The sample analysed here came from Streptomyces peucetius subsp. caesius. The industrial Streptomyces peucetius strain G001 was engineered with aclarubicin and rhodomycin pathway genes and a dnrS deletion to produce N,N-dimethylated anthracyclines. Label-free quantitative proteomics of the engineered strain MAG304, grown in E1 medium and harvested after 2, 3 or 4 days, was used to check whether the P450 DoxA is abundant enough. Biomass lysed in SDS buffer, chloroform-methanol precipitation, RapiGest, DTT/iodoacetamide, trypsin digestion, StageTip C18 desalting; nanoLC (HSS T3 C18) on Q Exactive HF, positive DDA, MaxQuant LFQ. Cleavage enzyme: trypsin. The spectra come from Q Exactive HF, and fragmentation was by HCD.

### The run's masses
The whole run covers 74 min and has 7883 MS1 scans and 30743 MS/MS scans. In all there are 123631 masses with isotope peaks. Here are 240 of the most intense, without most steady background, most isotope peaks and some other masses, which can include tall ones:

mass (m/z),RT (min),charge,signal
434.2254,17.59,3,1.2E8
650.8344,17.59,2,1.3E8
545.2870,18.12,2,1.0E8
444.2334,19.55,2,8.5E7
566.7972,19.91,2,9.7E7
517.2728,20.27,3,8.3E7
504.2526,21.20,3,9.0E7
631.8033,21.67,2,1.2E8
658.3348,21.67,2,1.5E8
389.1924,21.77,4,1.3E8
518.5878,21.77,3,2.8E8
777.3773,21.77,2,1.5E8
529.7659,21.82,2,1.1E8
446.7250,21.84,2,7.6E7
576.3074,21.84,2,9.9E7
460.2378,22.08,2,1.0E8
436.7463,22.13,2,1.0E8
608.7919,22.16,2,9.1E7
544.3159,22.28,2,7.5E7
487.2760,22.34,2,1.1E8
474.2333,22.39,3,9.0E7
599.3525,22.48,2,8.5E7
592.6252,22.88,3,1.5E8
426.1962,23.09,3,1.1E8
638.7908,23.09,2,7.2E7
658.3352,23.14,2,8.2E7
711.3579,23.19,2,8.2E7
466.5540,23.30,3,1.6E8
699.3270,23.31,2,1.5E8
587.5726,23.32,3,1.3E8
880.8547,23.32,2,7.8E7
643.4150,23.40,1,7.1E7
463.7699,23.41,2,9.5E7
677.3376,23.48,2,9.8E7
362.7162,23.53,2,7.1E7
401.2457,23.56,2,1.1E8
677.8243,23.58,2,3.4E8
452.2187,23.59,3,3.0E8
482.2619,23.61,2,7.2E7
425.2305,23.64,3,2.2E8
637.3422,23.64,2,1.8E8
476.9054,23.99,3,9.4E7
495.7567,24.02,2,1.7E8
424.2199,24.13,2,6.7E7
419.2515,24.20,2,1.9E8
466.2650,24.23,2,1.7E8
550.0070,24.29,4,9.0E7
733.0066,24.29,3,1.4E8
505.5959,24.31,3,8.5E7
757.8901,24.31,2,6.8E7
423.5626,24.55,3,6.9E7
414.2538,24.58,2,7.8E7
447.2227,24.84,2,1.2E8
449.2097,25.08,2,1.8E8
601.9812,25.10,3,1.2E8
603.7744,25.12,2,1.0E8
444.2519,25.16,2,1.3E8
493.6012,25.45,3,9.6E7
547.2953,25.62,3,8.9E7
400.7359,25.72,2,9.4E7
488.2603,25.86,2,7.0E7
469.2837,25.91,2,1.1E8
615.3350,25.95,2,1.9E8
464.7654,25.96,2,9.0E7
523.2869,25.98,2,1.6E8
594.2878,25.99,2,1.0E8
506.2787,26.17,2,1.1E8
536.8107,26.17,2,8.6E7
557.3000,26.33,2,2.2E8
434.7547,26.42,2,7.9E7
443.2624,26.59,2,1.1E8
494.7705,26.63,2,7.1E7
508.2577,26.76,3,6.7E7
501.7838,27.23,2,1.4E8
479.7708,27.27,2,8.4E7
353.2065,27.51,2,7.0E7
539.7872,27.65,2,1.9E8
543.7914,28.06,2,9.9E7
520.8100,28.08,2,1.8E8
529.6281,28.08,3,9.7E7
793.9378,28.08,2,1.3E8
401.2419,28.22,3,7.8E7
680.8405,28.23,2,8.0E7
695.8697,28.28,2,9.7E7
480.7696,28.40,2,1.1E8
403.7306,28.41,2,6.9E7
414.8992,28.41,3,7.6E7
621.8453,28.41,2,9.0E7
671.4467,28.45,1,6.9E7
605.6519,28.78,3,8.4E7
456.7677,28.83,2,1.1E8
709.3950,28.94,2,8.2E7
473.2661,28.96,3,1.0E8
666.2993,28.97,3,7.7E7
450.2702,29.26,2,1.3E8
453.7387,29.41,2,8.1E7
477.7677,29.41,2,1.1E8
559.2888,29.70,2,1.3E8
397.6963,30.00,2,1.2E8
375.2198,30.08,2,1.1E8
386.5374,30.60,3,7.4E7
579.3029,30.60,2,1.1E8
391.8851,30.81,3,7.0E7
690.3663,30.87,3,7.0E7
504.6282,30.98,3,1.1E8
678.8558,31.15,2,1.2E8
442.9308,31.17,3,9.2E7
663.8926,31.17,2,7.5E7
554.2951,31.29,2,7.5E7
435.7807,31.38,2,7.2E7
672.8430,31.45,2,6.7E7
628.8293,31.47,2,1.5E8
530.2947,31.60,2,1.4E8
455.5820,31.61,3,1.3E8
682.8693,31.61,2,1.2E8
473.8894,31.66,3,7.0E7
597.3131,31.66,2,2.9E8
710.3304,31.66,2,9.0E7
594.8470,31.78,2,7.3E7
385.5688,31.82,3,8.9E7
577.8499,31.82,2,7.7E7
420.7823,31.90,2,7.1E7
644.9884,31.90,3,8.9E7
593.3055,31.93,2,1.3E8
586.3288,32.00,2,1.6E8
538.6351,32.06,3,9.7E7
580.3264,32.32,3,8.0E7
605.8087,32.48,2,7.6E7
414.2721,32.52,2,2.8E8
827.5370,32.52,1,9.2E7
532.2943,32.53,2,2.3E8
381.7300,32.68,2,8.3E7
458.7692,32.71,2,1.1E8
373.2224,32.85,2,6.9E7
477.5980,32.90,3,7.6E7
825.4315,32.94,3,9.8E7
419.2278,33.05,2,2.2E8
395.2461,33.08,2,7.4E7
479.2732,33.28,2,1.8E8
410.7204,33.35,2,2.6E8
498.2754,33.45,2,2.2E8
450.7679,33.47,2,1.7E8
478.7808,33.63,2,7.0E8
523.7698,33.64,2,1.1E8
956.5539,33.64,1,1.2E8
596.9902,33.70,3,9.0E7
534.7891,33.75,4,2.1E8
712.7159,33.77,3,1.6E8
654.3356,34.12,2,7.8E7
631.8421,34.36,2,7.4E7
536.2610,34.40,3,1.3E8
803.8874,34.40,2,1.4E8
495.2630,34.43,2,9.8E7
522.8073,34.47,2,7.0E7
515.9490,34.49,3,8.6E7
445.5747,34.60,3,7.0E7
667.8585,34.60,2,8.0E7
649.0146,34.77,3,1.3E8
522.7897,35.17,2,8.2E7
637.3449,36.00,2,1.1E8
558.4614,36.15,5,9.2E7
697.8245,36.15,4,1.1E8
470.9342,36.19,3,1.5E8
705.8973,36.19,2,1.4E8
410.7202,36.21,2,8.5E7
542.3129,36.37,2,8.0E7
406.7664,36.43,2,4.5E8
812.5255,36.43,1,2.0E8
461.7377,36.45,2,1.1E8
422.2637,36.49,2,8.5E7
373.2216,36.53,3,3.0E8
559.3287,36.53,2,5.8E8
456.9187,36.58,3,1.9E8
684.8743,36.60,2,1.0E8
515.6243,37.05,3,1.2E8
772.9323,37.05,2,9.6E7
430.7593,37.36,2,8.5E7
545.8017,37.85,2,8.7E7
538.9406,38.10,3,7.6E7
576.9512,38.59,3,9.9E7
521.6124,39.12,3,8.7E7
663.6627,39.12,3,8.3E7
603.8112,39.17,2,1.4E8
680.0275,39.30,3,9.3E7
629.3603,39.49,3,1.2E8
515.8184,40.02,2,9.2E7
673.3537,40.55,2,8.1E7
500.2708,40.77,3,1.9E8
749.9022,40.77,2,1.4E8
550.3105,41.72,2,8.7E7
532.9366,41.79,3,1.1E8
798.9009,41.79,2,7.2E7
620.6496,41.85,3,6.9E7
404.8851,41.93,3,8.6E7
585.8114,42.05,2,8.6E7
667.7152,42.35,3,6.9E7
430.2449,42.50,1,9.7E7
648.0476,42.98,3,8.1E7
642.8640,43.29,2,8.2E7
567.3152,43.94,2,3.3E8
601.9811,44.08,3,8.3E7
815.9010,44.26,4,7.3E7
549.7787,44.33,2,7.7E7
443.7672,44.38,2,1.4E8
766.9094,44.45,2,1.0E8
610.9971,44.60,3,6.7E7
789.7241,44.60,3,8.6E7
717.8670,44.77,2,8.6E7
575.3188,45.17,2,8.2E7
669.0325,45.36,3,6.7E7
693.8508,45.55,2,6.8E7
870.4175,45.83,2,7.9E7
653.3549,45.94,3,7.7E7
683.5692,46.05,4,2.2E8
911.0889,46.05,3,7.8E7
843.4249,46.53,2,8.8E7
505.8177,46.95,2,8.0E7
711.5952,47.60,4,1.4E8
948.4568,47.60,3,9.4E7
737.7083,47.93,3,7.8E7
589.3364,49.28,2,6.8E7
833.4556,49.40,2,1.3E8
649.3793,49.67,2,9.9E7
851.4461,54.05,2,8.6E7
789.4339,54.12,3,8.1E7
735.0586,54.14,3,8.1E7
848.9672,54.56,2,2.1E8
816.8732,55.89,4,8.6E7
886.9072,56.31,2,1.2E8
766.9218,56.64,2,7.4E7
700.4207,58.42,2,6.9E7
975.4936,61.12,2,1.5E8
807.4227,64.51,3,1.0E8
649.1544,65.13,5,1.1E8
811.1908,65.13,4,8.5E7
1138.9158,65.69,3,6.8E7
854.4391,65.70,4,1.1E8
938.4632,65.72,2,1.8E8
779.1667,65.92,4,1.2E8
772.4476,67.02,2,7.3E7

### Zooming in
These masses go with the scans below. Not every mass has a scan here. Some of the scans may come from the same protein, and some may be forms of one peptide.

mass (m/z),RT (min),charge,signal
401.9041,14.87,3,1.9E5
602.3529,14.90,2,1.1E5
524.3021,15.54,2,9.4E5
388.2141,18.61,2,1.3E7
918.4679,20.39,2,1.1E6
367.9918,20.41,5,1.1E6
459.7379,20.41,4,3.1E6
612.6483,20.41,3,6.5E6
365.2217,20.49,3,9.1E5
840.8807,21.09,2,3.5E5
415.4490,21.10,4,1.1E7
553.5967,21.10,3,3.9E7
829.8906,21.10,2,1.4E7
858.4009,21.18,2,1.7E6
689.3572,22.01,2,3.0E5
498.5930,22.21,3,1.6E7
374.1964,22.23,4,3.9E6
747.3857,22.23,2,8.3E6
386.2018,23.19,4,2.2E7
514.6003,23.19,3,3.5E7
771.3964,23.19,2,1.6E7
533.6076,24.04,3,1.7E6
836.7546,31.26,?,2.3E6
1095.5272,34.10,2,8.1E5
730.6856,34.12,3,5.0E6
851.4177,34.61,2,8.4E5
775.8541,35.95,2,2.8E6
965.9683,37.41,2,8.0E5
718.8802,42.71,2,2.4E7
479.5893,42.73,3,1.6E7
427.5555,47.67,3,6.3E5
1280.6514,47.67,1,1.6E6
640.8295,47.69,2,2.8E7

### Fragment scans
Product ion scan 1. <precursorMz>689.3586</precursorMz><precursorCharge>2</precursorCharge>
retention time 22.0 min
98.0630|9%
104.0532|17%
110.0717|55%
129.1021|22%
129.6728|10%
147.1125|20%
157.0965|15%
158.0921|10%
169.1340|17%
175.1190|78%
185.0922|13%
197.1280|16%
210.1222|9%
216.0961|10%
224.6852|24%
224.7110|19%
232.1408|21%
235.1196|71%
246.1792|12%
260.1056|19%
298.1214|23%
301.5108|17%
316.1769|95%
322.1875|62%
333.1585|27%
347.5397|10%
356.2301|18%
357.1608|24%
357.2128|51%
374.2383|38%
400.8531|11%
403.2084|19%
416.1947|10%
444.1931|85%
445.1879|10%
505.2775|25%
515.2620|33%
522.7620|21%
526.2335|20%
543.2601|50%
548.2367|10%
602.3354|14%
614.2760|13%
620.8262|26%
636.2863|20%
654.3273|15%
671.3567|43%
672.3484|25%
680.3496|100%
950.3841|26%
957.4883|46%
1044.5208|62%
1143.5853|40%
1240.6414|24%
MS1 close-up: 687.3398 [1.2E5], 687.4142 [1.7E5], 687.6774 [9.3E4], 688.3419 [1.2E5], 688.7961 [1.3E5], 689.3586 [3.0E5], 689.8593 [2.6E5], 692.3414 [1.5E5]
Candidate: HPVSPWGQKEGR
ID confidence: firm
What each peak is: 680.3496 [precursor-H2O^2+], 316.1769 [b3-H2O], 175.1190 [y1], 235.1196 [b2], 1044.5208 [y9], 110.0717 [immonium H], 957.4883 [y8], 1143.5853 [y10], 620.8262 [y11^2+], 1240.6414 [y11], 522.7620 [y9^2+], 232.1408 [y2], 403.2084 [b4-H2O], 169.1340 [internal-PV-CO], 197.1280 [internal-PV], 157.0965 [internal-SP-CO], 185.0922 [internal-SP], 158.0921 [y1-NH3]

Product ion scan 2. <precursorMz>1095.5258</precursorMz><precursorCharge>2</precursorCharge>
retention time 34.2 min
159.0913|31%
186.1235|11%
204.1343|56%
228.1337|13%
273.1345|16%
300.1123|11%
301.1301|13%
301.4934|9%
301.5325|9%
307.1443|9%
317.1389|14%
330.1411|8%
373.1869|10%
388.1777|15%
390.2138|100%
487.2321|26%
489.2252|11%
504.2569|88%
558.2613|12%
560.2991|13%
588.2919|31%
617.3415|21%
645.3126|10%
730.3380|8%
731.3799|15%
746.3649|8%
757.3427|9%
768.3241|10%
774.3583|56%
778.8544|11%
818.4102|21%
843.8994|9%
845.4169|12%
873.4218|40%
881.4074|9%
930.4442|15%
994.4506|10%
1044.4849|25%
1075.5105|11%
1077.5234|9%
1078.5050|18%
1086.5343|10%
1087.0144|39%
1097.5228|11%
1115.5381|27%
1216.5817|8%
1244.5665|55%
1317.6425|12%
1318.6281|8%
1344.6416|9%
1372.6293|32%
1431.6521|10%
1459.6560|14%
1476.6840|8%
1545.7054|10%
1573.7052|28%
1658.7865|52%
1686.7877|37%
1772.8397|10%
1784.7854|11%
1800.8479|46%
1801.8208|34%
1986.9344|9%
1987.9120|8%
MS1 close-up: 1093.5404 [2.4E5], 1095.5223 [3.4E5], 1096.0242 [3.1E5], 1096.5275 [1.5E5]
Candidate: C(cam)RATVGEVGNAEQSNINWGK
ID confidence: firm
What each peak is: 390.2138 [y3], 504.2569 [y4], 204.1343 [y2], 774.3583 [b7], 1244.5665 [b12], 1658.7865 [a16], 1800.8479 [b17], 873.4218 [b8], 1087.0144 [precursor-NH3^2+], 1686.7877 [b16], 1372.6293 [b13], 159.0913 [immonium W], 588.2919 [b5], 1573.7052 [b15], 1115.5381 [b11], 487.2321 [y4-NH3], 1044.4849 [b10], 818.4102 [y7], 617.3415 [y5], 273.1345 [internal-NW-CO], 930.4442 [b9], 731.3799 [y6], 388.1777 [b3], 317.1389 [b2], 1459.6560 [b14], 228.1337 [internal-NI], 301.1301 [internal-NW], 560.2991 [a5], 558.2613 [b11^2+], 300.1123 [b2-NH3], 489.2252 [b4], 778.8544 [b15-NH3^2+], 1075.5105 [y9], 1097.5228 [b11-H2O], 186.1235 [y2-H2O], 1545.7054 [y14], 373.1869 [y3-NH3], 1772.8397 [a17], 645.3126 [b6], 1086.5343 [precursor-H2O^2+], 1344.6416 [a13], 843.8994 [b16^2+], 1986.9344 [b18], 757.3427 [b7-NH3], 746.3649 [a7], 1216.5817 [a12], 330.1411 [internal-QSN], 730.3380 [b14^2+]

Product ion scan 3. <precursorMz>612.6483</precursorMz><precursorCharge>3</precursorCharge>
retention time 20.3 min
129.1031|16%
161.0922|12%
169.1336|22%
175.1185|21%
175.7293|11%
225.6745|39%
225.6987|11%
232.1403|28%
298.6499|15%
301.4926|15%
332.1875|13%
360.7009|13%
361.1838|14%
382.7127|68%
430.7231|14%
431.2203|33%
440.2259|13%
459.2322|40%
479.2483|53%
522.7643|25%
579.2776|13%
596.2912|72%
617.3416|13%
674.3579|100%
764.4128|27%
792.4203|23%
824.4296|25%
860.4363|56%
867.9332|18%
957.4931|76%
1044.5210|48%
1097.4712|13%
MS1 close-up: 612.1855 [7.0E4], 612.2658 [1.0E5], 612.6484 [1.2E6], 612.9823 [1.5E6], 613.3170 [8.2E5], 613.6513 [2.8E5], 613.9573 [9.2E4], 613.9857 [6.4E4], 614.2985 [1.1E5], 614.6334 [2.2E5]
Relative to scan 1, this peptide measures about 458.22 Da heavier. The peaks in common include scan 1's y1, y2, y8, y9 and y9^2+.
Candidate: TSGGRHPVSPWGQKEGR
ID confidence: firm
What each peak is: 674.3579 [y6], 957.4931 [y8], 596.2912 [b6], 860.4363 [y7], 479.2483 [y8^2+], 1044.5210 [y9], 459.2322 [b5], 431.2203 [b9-H2O^2+], 232.1403 [y2], 764.4128 [a8], 522.7643 [y9^2+], 824.4296 [y15^2+], 792.4203 [b8], 175.1185 [y1], 867.9332 [y16^2+], 298.6499 [b6^2+], 361.1838 [y3], 430.7231 [y7^2+], 440.2259 [b9^2+], 617.3416 [y5], 161.0922 [a2]

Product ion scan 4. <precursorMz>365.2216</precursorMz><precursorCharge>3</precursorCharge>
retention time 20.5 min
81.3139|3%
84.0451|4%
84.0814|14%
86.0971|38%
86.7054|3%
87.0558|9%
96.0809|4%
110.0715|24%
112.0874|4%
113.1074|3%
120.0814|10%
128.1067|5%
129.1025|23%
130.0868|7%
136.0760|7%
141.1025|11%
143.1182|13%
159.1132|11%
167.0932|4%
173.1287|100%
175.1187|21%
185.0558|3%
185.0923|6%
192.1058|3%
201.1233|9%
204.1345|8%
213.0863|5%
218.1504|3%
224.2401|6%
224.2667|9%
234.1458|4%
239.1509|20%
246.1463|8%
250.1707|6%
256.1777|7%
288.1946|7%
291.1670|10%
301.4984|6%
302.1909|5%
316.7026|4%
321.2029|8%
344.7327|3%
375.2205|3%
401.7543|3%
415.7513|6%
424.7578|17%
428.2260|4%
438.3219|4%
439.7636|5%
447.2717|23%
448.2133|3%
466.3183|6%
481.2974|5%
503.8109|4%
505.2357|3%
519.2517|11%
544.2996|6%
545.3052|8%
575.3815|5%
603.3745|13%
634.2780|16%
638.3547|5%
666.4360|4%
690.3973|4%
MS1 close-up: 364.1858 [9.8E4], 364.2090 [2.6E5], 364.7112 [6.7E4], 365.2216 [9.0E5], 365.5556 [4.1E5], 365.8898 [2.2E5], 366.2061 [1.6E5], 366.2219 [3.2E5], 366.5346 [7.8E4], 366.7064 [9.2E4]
Candidate: SLVRPLH(cam)SK
ID confidence: tentative
Close rivals: SLVRPLHSK(cam), speculative
What each peak is, taking the likeliest candidate: 173.1287 [a2], 86.0971 [immonium L/I], 110.0715 [immonium H], 129.1025 [y1-H2O], 447.2717 [y7^2+], 84.0814 [immonium K-NH3], 201.1233 [b2], 130.0868 [y1-NH3], 638.3547 [y5], 112.0874 [immonium R-NH3], 428.2260 [y3], 666.4360 [b6], 234.1458 [y2], 503.8109 [y8^2+]

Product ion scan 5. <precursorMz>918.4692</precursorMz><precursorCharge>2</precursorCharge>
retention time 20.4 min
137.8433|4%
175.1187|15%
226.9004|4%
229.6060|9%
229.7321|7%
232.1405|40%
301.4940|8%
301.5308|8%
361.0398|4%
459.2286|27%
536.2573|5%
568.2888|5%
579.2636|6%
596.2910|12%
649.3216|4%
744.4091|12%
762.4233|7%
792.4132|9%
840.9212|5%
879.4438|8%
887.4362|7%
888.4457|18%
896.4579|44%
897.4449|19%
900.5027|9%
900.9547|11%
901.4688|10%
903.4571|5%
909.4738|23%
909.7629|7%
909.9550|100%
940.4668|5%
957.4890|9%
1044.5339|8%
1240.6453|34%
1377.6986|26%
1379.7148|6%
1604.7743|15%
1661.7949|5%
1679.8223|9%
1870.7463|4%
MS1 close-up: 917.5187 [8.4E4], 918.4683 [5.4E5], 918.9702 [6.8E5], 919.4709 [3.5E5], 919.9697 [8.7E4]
The same neutral mass as scan 3, in a different charge state and at about the same time. Shared peaks include that scan's b5, b6, b8, y1, y2, y8 and y9.
Candidate: TSGGRHPVSPWGQKEGR
ID confidence: good
What each peak is: 909.9550 [precursor-NH3^2+], 232.1405 [y2], 1240.6453 [y11], 459.2286 [b5], 1377.6986 [y12], 909.4738 [precursor-H2O^2+], 175.1187 [y1], 1604.7743 [b15], 596.2910 [b6], 957.4890 [y8], 792.4132 [b8], 879.4438 [b9], 1044.5339 [y9], 579.2636 [b6-NH3], 940.4668 [y8-NH3], 1661.7949 [b16]

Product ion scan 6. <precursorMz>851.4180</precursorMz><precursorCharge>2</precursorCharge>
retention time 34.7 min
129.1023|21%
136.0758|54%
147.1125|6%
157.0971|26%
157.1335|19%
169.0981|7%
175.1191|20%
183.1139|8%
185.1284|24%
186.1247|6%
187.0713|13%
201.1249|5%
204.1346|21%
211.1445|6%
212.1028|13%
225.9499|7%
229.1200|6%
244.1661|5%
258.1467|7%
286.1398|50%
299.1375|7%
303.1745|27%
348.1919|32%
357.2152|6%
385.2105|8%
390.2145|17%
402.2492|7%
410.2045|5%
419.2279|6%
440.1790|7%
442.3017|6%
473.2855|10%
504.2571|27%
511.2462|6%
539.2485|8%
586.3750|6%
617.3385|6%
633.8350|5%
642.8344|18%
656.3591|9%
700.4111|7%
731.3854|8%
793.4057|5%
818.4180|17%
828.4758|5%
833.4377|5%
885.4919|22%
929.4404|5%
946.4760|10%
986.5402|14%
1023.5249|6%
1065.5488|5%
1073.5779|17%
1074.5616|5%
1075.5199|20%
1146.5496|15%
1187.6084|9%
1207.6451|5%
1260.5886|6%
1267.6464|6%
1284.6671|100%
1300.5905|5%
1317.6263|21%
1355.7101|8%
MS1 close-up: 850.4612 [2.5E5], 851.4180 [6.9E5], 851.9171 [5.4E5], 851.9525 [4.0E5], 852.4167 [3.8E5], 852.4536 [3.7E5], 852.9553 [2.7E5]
Relative to scan 2, the neutral mass is about 488.22 Da lighter. Shared peaks include that scan's y2, y3, y4, y5, y6, y7 and y9. Moved by the same mass: that scan's b6 to 157.0971 (b2 here), b7 to 286.1398 (b3 here), b8 to 385.2105 (b4 here).
Candidate: VGEVGNAEQSNINWGK
ID confidence: firm
What each peak is: 286.1398 [b3], 504.2571 [y4], 157.0971 [b2], 204.1346 [y2], 129.1023 [a2], 1317.6263 [y12], 1075.5199 [y9], 390.2145 [y3], 818.4180 [y7], 1146.5496 [y10], 946.4760 [y8], 539.2485 [b6-NH3], 385.2105 [b4], 731.3854 [y6], 258.1467 [a3], 186.1247 [y2-H2O], 617.3385 [y5], 147.1125 [y1], 357.2152 [a4], 1260.5886 [y11], 1300.5905 [y12-NH3], 929.4404 [y8-NH3]

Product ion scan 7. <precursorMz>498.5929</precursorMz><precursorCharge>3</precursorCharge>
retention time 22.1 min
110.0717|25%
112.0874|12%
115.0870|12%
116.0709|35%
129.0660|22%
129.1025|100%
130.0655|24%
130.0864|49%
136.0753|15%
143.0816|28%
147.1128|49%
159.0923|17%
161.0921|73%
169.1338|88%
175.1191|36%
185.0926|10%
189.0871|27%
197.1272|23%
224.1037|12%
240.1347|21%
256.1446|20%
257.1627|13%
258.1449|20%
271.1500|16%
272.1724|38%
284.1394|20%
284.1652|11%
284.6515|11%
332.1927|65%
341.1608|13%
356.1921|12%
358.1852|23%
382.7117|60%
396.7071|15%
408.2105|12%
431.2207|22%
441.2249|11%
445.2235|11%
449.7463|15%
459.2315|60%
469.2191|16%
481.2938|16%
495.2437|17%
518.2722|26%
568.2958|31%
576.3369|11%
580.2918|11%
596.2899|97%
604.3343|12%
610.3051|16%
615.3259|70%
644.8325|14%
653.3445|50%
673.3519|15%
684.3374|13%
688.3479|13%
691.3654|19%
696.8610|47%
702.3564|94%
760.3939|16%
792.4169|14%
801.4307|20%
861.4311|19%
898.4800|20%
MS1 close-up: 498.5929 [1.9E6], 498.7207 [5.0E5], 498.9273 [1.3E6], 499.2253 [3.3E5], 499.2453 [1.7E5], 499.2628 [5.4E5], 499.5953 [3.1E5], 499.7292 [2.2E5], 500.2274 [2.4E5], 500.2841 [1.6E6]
Compared with scan 3, this peptide measures about 342.17 Da lighter. Recurring here: scan 3's b5, b6 and b8. Moved by the same mass, divided by the ion's charge: scan 3's y6 to 332.1927 (y3 here), y7 to 518.2722 (y4 here), y8 to 615.3259 (y5 here), y9 to 702.3564 (y6 here), y15^2+ to 653.3445 (y12^2+ here).
Candidate: TSGGRHPVSPWGQK
ID confidence: firm
What each peak is: 129.1025 [y1-H2O], 596.2899 [b6], 702.3564 [y6], 169.1338 [internal-PV-CO], 161.0921 [a2], 615.3259 [y5], 332.1927 [y3], 459.2315 [b5], 653.3445 [y12^2+], 147.1128 [y1], 130.0864 [y1-NH3], 696.8610 [y13^2+], 568.2958 [a6], 189.0871 [b2], 518.2722 [y4], 110.0717 [immonium H], 197.1272 [internal-PV], 358.1852 [internal-SGGR], 431.2207 [b9-H2O^2+], 256.1446 [internal-PW-CO], 258.1449 [y2-NH3], 801.4307 [y7], 898.4800 [y8], 284.1394 [internal-PW], 861.4311 [b9-H2O], 159.0923 [immonium W], 271.1500 [internal-GGR], 610.3051 [b12^2+], 469.2191 [internal-PWGQ], 449.7463 [y8^2+], 396.7071 [b8^2+], 792.4169 [b8], 644.8325 [y12-NH3^2+], 257.1627 [y2-H2O], 341.1608 [internal-PWG], 688.3479 [y13-NH3^2+], 112.0874 [immonium R-NH3], 408.2105 [internal-GGRH], 441.2249 [b5-H2O], 185.0926 [internal-SP]

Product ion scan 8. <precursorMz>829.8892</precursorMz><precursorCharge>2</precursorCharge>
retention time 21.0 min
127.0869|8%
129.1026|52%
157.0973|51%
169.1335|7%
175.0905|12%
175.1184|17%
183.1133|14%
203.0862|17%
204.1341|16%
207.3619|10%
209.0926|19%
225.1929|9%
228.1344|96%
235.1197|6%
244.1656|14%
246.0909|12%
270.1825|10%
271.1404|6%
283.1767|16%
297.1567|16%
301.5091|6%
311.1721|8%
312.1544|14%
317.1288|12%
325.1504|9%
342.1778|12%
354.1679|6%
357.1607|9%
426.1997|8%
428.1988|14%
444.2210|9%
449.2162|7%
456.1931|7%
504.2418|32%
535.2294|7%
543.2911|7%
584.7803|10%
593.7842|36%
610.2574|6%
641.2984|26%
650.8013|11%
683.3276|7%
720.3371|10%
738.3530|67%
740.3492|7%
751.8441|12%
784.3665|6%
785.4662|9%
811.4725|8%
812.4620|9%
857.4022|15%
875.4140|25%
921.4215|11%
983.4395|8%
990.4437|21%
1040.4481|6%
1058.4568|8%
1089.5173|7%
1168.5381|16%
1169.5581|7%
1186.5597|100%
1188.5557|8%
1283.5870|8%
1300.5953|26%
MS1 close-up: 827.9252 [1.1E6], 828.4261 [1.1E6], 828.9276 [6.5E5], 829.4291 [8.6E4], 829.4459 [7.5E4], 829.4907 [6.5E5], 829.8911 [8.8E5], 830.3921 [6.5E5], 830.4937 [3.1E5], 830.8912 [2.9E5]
Candidate: GVAMNPVDHPHGGGEGK
ID confidence: firm
What each peak is: 1186.5597 [y12], 228.1344 [b3], 738.3530 [y8], 129.1026 [a2], 157.0973 [b2], 593.7842 [y12^2+], 504.2418 [y6], 641.2984 [y7], 1300.5953 [y13], 875.4140 [y9], 990.4437 [y10], 203.0862 [internal-AM], 204.1341 [y2], 857.4022 [y9-H2O], 312.1544 [internal-PVD], 751.8441 [y15^2+], 317.1288 [internal-AMN], 246.0909 [internal-MN], 175.0905 [internal-AM-CO], 921.4215 [b9], 650.8013 [y13^2+], 584.7803 [y12-H2O^2+], 720.3371 [y8-H2O], 1283.5870 [y13-NH3], 426.1997 [internal-NPVD], 311.1721 [internal-NPV], 1089.5173 [y11], 449.2162 [internal-PVDH], 456.1931 [b5-NH3], 535.2294 [internal-PHGGGE], 683.3276 [internal-PVDHPH], 784.3665 [b8], 235.1197 [internal-HP]

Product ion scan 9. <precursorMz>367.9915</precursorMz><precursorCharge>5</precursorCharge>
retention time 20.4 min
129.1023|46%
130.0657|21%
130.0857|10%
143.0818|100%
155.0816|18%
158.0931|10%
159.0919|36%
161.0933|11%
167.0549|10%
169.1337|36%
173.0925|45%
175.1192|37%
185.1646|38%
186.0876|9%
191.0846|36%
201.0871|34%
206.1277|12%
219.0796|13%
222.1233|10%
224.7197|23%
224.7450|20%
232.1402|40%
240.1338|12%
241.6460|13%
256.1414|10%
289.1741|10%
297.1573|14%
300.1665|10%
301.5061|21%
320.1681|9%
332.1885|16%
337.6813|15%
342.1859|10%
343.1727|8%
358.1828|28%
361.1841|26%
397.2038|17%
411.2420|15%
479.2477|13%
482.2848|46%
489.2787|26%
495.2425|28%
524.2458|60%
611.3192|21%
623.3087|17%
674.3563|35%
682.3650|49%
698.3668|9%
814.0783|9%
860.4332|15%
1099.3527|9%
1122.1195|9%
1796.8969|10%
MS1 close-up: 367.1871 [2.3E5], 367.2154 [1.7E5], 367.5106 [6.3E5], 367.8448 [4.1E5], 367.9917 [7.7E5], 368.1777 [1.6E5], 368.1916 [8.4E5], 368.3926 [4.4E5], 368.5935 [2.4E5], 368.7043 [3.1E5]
The same neutral mass as scan 3, at another charge and at about the same time. Shared peaks include scan 3's y1, y2, y3, y6, y7 and y8^2+.
Candidate: TSGGRHPVSPWGQKEGR
ID confidence: good
What each peak is: 232.1402 [y2], 175.1192 [y1], 159.0919 [immonium W], 674.3563 [y6], 358.1828 [internal-SGGR], 361.1841 [y3], 489.2787 [y4], 860.4332 [y7], 337.6813 [y6^2+], 479.2477 [y8^2+], 161.0933 [a2], 158.0931 [y1-NH3], 300.1665 [y5-H2O^2+], 343.1727 [y3-H2O]

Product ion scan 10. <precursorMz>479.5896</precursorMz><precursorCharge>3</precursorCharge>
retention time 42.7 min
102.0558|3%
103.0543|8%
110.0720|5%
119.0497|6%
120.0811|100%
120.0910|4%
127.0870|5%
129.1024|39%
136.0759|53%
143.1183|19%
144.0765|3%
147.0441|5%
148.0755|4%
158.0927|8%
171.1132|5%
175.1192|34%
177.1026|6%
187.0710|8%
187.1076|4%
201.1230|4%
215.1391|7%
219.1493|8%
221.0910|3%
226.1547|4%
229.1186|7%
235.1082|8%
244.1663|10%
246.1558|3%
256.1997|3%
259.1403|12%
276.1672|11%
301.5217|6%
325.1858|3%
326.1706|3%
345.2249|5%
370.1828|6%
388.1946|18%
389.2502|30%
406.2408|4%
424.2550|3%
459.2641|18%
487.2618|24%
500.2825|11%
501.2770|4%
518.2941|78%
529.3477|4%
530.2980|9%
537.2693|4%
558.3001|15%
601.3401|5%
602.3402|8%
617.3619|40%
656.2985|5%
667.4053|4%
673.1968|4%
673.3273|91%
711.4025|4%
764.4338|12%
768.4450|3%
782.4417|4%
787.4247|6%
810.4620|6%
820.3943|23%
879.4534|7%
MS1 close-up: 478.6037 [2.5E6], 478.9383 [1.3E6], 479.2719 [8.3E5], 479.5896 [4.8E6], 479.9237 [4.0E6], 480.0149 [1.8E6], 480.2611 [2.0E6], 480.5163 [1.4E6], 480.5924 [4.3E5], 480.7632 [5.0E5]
Candidate: RGSSVADFVEITR
ID confidence: firm
What each peak is: 120.0811 [immonium F], 673.3273 [b7], 518.2941 [y4], 617.3619 [y5], 175.1192 [y1], 389.2502 [y3], 487.2618 [b5], 820.3943 [b8], 143.1183 [internal-VA-CO], 388.1946 [b4], 558.3001 [b6], 259.1403 [y2-NH3], 764.4338 [y6], 276.1672 [y2], 500.2825 [y4-H2O], 187.0710 [internal-AD], 158.0927 [y1-NH3], 229.1186 [internal-VE], 879.4534 [y7], 215.1391 [internal-IT], 370.1828 [b4-H2O], 171.1132 [internal-VA], 656.2985 [b7-NH3], 201.1230 [internal-VE-CO], 187.1076 [internal-SV], 102.0558 [immonium E]

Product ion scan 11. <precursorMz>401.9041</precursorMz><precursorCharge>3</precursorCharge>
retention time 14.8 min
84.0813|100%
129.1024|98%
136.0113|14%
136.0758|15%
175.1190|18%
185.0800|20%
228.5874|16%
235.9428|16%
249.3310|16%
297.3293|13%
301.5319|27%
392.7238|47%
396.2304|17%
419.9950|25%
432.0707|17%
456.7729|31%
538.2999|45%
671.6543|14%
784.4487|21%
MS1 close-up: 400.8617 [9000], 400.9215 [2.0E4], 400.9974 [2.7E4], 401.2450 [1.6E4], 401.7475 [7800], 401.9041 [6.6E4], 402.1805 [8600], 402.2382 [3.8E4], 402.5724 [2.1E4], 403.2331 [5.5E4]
Candidate: KYKPTTPGRR
ID confidence: good
What each peak is: 84.0813 [immonium K-NH3], 392.7238 [y7^2+], 538.2999 [y9^2+], 456.7729 [y8^2+], 784.4487 [y7], 175.1190 [y1], 396.2304 [precursor-NH3^3+], 136.0758 [immonium Y]

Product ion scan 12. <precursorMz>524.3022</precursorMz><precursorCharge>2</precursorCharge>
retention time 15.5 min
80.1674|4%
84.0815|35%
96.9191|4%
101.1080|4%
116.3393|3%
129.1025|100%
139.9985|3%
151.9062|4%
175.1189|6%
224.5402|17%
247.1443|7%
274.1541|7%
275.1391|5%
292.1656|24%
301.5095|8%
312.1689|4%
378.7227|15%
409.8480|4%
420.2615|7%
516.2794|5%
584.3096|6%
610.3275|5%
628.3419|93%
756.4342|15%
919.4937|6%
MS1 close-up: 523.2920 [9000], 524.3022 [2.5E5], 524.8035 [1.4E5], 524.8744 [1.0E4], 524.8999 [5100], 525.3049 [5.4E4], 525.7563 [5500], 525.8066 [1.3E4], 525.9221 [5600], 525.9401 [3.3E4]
Compared with scan 11, the neutral mass is about 156.10 Da lighter. Shared peaks include that scan's y1. Moved by the same mass, divided by the ion's charge: scan 11's y7 to 628.3419 (y6 here), y8^2+ to 378.7227 (y7^2+ here).
Candidate: KYKPTTPGR
ID confidence: firm
What each peak is: 628.3419 [y6], 84.0815 [immonium K-NH3], 292.1656 [b2], 756.4342 [y7], 378.7227 [y7^2+], 274.1541 [b2-H2O], 420.2615 [b3], 919.4937 [y8], 175.1189 [y1], 275.1391 [b2-NH3], 610.3275 [y6-H2O], 312.1689 [y3-NH3], 101.1080 [a1]

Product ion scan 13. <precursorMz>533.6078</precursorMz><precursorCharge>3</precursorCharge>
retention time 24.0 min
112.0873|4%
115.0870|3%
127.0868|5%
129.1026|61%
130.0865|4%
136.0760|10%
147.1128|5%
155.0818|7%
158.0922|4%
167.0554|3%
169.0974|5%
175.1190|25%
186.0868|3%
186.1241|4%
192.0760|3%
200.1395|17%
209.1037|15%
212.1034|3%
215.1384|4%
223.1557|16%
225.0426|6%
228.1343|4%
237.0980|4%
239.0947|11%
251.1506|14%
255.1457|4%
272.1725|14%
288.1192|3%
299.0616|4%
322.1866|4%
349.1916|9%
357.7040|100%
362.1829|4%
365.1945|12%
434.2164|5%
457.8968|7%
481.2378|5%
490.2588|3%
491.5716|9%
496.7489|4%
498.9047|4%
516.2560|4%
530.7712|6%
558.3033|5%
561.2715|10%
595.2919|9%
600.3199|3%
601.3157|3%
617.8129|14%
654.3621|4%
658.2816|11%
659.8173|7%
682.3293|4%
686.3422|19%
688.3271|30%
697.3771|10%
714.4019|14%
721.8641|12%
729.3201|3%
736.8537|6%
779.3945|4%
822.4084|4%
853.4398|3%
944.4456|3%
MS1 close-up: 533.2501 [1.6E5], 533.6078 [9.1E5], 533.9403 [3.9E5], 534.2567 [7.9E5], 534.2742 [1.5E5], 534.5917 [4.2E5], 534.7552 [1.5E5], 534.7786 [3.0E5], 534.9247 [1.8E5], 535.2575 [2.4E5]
Candidate: (cam)-VAHIEYDPNRTAR
ID confidence: fair
What each peak is: 357.7040 [y6^2+], 129.1026 [a1], 175.1190 [y1], 686.3422 [y11^2+], 200.1395 [a2], 223.1557 [internal-HI-CO], 209.1037 [internal-AH], 617.8129 [y10^2+], 714.4019 [y6], 251.1506 [internal-HI], 365.1945 [b3], 721.8641 [y12^2+], 561.2715 [y9^2+], 697.3771 [y6-NH3], 136.0760 [immonium Y], 349.1916 [y6-NH3^2+], 457.8968 [y11^3+], 228.1343 [b2], 496.7489 [y8^2+], 112.0873 [immonium R-NH3], 158.0922 [y1-NH3], 322.1866 [internal-AHI], 600.3199 [y5-NH3], 212.1034 [internal-PN]

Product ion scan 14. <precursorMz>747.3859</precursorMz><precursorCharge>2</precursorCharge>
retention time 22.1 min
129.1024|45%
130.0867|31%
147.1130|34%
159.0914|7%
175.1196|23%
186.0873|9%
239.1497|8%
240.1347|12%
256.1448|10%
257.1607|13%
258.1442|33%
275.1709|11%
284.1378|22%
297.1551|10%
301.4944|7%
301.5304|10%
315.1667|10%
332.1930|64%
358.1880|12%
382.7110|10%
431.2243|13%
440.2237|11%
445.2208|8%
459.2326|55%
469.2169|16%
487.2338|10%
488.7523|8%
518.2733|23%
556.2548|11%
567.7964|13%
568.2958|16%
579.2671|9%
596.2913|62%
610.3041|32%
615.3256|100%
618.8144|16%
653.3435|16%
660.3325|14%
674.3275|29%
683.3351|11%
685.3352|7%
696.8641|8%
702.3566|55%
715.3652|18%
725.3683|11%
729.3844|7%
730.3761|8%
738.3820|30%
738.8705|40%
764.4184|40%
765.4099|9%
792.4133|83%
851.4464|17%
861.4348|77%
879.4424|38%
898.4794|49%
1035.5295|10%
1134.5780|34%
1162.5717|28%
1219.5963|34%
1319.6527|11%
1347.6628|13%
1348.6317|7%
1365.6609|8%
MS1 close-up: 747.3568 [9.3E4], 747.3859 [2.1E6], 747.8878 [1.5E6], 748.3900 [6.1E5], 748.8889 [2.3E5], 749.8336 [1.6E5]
Same neutral mass as scan 7, in a different charge state and at about the same time. Shared peaks include scan 7's y1, y3, y4, y5, y6, y8, y12^2+ and y13^2+.
Candidate: TSGGRHPVSPWGQK
ID confidence: firm
What each peak is: 615.3256 [y5], 792.4133 [b8], 861.4348 [b9-H2O], 332.1930 [y3], 596.2913 [b6], 459.2326 [b5], 702.3566 [y6], 898.4794 [y8], 129.1024 [y1-H2O], 738.8705 [precursor-NH3^2+], 764.4184 [a8], 879.4424 [b9], 147.1130 [y1], 1219.5963 [b12], 1134.5780 [a11], 258.1442 [y2-NH3], 610.3041 [b12^2+], 130.0867 [y1-NH3], 738.3820 [precursor-H2O^2+], 674.3275 [b13^2+], 1162.5717 [b11], 518.2733 [y4], 284.1378 [internal-PW], 851.4464 [a9], 568.2958 [a6], 469.2169 [internal-PWGQ], 653.3435 [y12^2+], 1347.6628 [b13], 257.1607 [y2-H2O], 431.2243 [b9-H2O^2+], 440.2237 [b9^2+], 275.1709 [y2], 1035.5295 [y9], 256.1448 [internal-PW-CO], 315.1667 [y3-NH3], 186.0873 [internal-GQ], 579.2671 [b6-NH3], 488.7523 [b10^2+], 696.8641 [y13^2+], 159.0914 [immonium W], 685.3352 [y6-NH3]

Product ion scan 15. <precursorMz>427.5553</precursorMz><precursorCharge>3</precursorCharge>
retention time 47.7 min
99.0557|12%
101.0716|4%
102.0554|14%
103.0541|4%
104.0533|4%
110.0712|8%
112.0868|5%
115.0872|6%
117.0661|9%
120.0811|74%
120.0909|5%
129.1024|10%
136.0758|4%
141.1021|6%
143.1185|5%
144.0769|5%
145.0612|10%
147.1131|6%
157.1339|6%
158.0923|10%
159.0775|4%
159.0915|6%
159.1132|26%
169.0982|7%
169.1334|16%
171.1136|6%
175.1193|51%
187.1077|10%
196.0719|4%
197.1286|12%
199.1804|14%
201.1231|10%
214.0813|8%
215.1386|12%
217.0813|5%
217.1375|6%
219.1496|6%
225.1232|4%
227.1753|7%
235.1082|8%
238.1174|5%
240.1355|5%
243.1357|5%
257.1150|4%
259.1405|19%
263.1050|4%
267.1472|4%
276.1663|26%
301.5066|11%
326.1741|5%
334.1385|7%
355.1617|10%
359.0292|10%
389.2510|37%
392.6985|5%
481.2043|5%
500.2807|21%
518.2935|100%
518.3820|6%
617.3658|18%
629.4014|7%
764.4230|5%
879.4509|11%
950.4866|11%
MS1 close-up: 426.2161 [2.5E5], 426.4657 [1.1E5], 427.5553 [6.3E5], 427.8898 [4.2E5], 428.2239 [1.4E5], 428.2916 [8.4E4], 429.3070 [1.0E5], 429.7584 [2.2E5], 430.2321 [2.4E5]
Compared with scan 10, the neutral mass is about 156.10 Da lighter. The peaks in common include scan 10's y1, y2, y3, y4, y5, y6 and y7.
Candidate: GSSVADFVEITR
ID confidence: firm
What each peak is: 518.2935 [y4], 120.0811 [immonium F], 175.1193 [y1], 389.2510 [y3], 276.1663 [y2], 159.1132 [internal-SV-CO], 500.2807 [y4-H2O], 259.1405 [y2-NH3], 617.3658 [y5], 102.0554 [immonium E], 197.1286 [internal-IT-H2O], 215.1386 [internal-IT], 879.4509 [y7], 950.4866 [y8], 145.0612 [b2], 187.1077 [internal-SV], 158.0923 [y1-NH3], 117.0661 [a2], 235.1082 [internal-DF-CO], 214.0813 [b3-H2O], 169.0982 [internal-SV-H2O], 334.1385 [internal-ADF], 171.1136 [internal-VA], 764.4230 [y6], 112.0868 [immonium R-NH3], 243.1357 [internal-EI], 143.1185 [internal-VA-CO], 263.1050 [internal-DF], 225.1232 [internal-EI-H2O]

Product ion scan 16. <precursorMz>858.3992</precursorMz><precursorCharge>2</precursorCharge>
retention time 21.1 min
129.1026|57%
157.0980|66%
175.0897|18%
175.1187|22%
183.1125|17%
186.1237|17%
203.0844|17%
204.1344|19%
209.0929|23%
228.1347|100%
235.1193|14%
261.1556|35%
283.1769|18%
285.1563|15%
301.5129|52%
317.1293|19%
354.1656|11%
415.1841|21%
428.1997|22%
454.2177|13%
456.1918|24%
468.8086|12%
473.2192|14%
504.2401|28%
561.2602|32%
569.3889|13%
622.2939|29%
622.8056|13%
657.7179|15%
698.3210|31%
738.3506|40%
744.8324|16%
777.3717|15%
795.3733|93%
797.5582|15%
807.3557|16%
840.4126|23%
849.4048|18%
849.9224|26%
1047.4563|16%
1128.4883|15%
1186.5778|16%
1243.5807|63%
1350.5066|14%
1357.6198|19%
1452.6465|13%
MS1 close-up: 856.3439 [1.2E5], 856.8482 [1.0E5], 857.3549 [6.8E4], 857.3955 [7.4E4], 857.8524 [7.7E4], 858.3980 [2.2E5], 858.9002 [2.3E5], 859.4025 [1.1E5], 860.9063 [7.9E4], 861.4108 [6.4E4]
Candidate: GVAMNPVDHPHGGGEGK(cam)
ID confidence: speculative
Close rivals: GVAMNPVDHPHGGGE(cam)GK, speculative; GVAMNPVDHPH(cam)GGGEGK, speculative
What each peak is, taking the likeliest candidate: 228.1347 [b3], 795.3733 [y8], 157.0980 [b2], 1243.5807 [y12], 129.1026 [a2], 261.1556 [y2], 561.2602 [y6], 698.3210 [y7], 622.2939 [y12^2+], 504.2401 [y5], 456.1918 [b5-NH3], 1357.6198 [y13], 204.1344 [y1], 317.1293 [internal-AMN], 849.4048 [precursor-H2O^2+], 175.0897 [internal-AM-CO], 186.1237 [y1-H2O], 203.0844 [internal-AM], 744.8324 [y14^2+], 1047.4563 [y10], 777.3717 [y8-H2O], 473.2192 [b5], 235.1193 [internal-HP]

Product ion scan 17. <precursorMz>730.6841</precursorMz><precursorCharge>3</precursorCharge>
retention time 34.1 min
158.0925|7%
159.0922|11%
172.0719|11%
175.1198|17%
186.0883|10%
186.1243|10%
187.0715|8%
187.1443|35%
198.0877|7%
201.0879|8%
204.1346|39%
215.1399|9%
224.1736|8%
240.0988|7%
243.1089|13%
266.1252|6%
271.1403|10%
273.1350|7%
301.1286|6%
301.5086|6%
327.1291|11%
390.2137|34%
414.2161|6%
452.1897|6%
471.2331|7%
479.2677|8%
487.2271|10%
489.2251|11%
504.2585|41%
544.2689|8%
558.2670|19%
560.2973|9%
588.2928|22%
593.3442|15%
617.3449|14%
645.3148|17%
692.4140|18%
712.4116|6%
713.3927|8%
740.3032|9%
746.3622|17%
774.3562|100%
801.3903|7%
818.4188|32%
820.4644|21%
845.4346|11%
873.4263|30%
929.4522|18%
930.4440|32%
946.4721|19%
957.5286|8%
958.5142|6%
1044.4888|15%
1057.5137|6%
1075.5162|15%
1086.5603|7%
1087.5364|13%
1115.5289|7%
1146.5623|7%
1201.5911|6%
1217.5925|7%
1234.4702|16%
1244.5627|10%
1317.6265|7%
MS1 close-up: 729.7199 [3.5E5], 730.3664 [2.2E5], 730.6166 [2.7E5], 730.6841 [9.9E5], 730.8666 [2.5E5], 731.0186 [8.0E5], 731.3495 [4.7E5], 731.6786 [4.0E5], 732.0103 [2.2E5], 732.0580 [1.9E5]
The same neutral mass as scan 2, in a different charge state and at about the same time. Shared peaks include scan 2's b11^2+, b12, y2, y3, y4, y5, y7 and y9.
Candidate: C(cam)RATVGEVGNAEQSNINWGK
ID confidence: firm
What each peak is: 774.3562 [b7], 504.2585 [y4], 204.1346 [y2], 390.2137 [y3], 930.4440 [b9], 818.4188 [y7], 873.4263 [b8], 588.2928 [b5], 558.2670 [b11^2+], 946.4721 [y8], 929.4522 [y8-NH3], 645.3148 [b6], 746.3622 [a7], 1075.5162 [y9], 1044.4888 [b10], 617.3449 [y5], 1087.5364 [a11], 243.1089 [internal-GNA], 845.4346 [a8], 159.0922 [immonium W], 172.0719 [internal-GN], 489.2251 [b4], 186.1243 [y2-H2O], 487.2271 [y4-NH3], 1244.5627 [b12], 271.1403 [internal-VGN], 186.0883 [internal-NA], 560.2973 [a5], 187.0715 [internal-GE], 201.0879 [internal-AE], 158.0925 [internal-NA-CO], 801.3903 [y7-NH3], 1115.5289 [b11], 471.2331 [internal-INWG], 273.1350 [internal-NW-CO], 1146.5623 [y10], 1317.6265 [y12], 1057.5137 [y9-H2O], 414.2161 [internal-INW], 301.1286 [internal-NW]

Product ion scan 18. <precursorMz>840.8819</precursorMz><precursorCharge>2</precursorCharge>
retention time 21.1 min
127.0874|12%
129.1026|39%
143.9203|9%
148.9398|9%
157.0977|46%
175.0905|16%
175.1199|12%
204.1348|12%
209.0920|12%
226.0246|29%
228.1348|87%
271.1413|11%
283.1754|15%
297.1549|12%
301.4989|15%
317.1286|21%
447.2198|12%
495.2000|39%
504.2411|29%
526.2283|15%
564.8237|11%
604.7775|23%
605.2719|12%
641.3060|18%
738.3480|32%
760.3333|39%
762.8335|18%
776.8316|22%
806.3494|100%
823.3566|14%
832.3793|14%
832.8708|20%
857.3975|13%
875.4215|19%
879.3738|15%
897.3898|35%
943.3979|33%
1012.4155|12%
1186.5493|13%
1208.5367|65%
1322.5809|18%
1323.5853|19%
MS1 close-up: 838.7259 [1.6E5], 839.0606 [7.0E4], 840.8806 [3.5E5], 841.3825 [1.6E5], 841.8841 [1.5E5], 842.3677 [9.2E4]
Against scan 8, this peptide measures about 21.99 Da heavier. Recurring here: that scan's b2, b3, y2, y6, y7, y8 and y9. Shifted by that mass, divided by the ion's charge: that scan's b8 to 806.3494, b9 to 943.3979, y10 to 1012.4155, y12 to 1208.5367, y12^2+ to 604.7775.
Candidate: GVAMNPVDHPHGGGEGK and a sodium ion in place of a proton (+21.982 Da), position not fixed by the fragments
ID confidence: good
What each peak is: 806.3494 [b8], 228.1348 [b3], 1208.5367 [y12], 157.0977 [b2], 129.1026 [a2], 943.3979 [b9], 738.3480 [y8], 504.2411 [y6], 604.7775 [y12^2+], 317.1286 [internal-AMN], 875.4215 [y9], 1323.5853 [y13 M+1], 762.8335 [y15^2+], 1322.5809 [y13], 641.3060 [y7], 832.3793 [precursor-NH3^2+], 857.3975 [y9-H2O], 204.1348 [y2], 1012.4155 [y10], 447.2198 [y5]

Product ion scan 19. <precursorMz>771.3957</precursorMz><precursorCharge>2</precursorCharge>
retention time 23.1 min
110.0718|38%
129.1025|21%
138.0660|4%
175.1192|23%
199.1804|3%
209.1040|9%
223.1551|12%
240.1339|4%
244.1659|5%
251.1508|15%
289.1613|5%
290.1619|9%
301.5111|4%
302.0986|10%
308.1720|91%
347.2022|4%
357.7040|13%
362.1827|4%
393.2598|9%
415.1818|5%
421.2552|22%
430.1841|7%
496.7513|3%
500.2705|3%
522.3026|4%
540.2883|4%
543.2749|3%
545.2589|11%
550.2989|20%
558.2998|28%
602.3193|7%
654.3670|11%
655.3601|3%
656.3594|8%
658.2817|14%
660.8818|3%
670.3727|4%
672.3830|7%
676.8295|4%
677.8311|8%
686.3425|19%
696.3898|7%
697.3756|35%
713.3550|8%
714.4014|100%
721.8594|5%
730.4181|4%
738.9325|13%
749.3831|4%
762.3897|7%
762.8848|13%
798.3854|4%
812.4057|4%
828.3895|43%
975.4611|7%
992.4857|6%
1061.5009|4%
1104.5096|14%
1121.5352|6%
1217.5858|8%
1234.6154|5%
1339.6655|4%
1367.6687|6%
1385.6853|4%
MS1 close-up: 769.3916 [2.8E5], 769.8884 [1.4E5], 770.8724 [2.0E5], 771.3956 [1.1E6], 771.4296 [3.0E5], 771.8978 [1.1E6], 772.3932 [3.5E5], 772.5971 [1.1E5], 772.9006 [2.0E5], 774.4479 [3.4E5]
Candidate: VAHIEYDPNRTAR
ID confidence: firm
What each peak is: 714.4014 [y6], 308.1720 [b3], 828.3895 [b7], 110.0718 [immonium H], 697.3756 [y6-NH3], 175.1192 [y1], 421.2552 [b4], 550.2989 [b5], 686.3425 [y11^2+], 251.1508 [internal-HI], 1104.5096 [y9-NH3], 357.7040 [y6^2+], 762.8848 [precursor-NH3^2+], 223.1551 [internal-HI-CO], 393.2598 [a4], 290.1619 [b3-H2O], 209.1040 [internal-AH], 1217.5858 [y10-NH3], 677.8311 [y11-NH3^2+], 713.3550 [b6], 762.3897 [precursor-H2O^2+], 696.3898 [y6-H2O], 975.4611 [y8-NH3], 1121.5352 [y9], 1367.6687 [b12], 992.4857 [y8], 721.8594 [y12^2+], 1234.6154 [y10], 540.2883 [internal-PNRTA], 347.2022 [y3], 522.3026 [a5], 812.4057 [y7-NH3], 496.7513 [y8^2+]

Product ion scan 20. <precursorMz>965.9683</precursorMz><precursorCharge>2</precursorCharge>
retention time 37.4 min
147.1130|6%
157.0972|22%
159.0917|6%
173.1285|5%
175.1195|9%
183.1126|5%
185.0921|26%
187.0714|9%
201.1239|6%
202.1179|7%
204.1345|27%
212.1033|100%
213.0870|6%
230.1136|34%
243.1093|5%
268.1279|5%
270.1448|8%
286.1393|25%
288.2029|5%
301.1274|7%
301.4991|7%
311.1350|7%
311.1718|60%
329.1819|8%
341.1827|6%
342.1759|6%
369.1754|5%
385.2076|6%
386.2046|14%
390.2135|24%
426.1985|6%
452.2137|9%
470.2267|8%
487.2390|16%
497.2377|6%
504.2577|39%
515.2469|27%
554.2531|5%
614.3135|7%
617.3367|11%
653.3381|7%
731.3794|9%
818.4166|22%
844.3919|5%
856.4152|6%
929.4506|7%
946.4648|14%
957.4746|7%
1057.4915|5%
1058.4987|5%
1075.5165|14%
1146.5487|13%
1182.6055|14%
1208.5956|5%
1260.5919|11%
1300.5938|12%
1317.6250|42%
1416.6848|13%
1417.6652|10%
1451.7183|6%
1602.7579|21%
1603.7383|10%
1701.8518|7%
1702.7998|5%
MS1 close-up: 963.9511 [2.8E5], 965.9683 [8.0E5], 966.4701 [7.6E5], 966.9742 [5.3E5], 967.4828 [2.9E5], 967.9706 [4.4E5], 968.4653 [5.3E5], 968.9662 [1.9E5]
Relative to scan 6, the neutral mass is about 229.10 Da heavier. The peaks in common include that scan's y5, y6, y7, y8, y9, y10, y11 and y12. Shifted by that mass: that scan's b2 to 386.2046 (b4 here), b3 to 515.2469 (b5 here), b4 to 614.3135 (b6 here).
Candidate: (cam)-ATVGEVGNAEQSNINWGK
ID confidence: fair
What each peak is: 212.1033 [b2-H2O], 311.1718 [b3-H2O], 1317.6250 [y12], 504.2577 [y4], 230.1136 [b2], 515.2469 [b5], 204.1345 [y2], 286.1393 [internal-VGE], 390.2135 [y3], 157.0972 [internal-VG], 818.4166 [y7], 1602.7579 [y15], 1075.5165 [y9], 386.2046 [b4], 946.4648 [y8], 1146.5487 [y10], 1416.6848 [y13], 1300.5938 [y12-NH3], 1260.5919 [y11], 617.3367 [y5], 187.0714 [internal-GE], 731.3794 [y6], 329.1819 [b3], 301.1274 [internal-NW], 202.1179 [a2], 614.3135 [b6], 929.4506 [y8-NH3], 385.2076 [internal-VGEV], 342.1759 [internal-NIN], 159.0917 [immonium W], 856.4152 [b9], 497.2377 [b5-H2O], 147.1130 [y1], 201.1239 [internal-TV], 183.1126 [internal-TV-H2O], 243.1093 [internal-GNA], 173.1285 [internal-TV-CO], 268.1279 [internal-VGE-H2O], 1058.4987 [y9-NH3]

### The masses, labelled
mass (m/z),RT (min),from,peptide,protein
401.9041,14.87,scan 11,KYKPTTPGRR,rplB
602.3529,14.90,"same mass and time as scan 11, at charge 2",KYKPTTPGRR,rplB
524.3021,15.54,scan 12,KYKPTTPGR,rplB
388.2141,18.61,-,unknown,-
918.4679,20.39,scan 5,TSGGRHPVSPWGQKEGR,rplB
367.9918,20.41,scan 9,TSGGRHPVSPWGQKEGR,rplB
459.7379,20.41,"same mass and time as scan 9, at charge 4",TSGGRHPVSPWGQKEGR,rplB
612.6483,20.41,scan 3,TSGGRHPVSPWGQKEGR,rplB
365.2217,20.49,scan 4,SLVRPLH(cam)SK (uncertain),"rplB, if the peptide is right"
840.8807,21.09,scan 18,GVAMNPVDHPHGGGEGK with a sodium ion in place of a proton (+21.982 Da) (unlocalised),rplB
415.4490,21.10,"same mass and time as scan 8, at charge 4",GVAMNPVDHPHGGGEGK,rplB
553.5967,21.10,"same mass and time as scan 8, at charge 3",GVAMNPVDHPHGGGEGK,rplB
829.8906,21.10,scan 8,GVAMNPVDHPHGGGEGK,rplB
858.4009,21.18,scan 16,GVAMNPVDHPHGGGEGK(cam) (only a guess),"rplB, if the peptide is right"
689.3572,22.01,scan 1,HPVSPWGQKEGR,rplB
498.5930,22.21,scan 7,TSGGRHPVSPWGQK,rplB
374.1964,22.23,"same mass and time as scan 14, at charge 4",TSGGRHPVSPWGQK,rplB
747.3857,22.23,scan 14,TSGGRHPVSPWGQK,rplB
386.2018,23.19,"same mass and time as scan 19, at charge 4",VAHIEYDPNRTAR,rplB
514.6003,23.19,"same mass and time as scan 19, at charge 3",VAHIEYDPNRTAR,rplB
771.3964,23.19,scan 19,VAHIEYDPNRTAR,rplB
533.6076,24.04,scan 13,(cam)-VAHIEYDPNRTAR (uncertain),"rplB, if the peptide is right"
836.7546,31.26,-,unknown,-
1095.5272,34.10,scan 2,C(cam)RATVGEVGNAEQSNINWGK,rplB
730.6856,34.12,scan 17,C(cam)RATVGEVGNAEQSNINWGK,rplB
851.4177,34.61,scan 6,VGEVGNAEQSNINWGK,rplB
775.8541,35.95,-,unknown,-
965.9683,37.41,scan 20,(cam)-ATVGEVGNAEQSNINWGK (uncertain),"rplB, if the peptide is right"
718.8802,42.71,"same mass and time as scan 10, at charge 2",RGSSVADFVEITR,rplB
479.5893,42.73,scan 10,RGSSVADFVEITR,rplB
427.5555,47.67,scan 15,GSSVADFVEITR,rplB
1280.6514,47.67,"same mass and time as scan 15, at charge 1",GSSVADFVEITR,rplB
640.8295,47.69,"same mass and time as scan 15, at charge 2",GSSVADFVEITR,rplB

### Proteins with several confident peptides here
- Scans 1, 2, 3, 5, 6, 7, 8, 9, 10, 11, 12, 14, 15, 17, 18 and 19: 11 peptides of Large ribosomal subunit protein uL2 (rplB, A0ABY6IB14). These scans cover residues 5-26, 79-91, 189-208 and 223-256 of its 278 residues. Scans 4, 13, 16 and 20 may belong here too.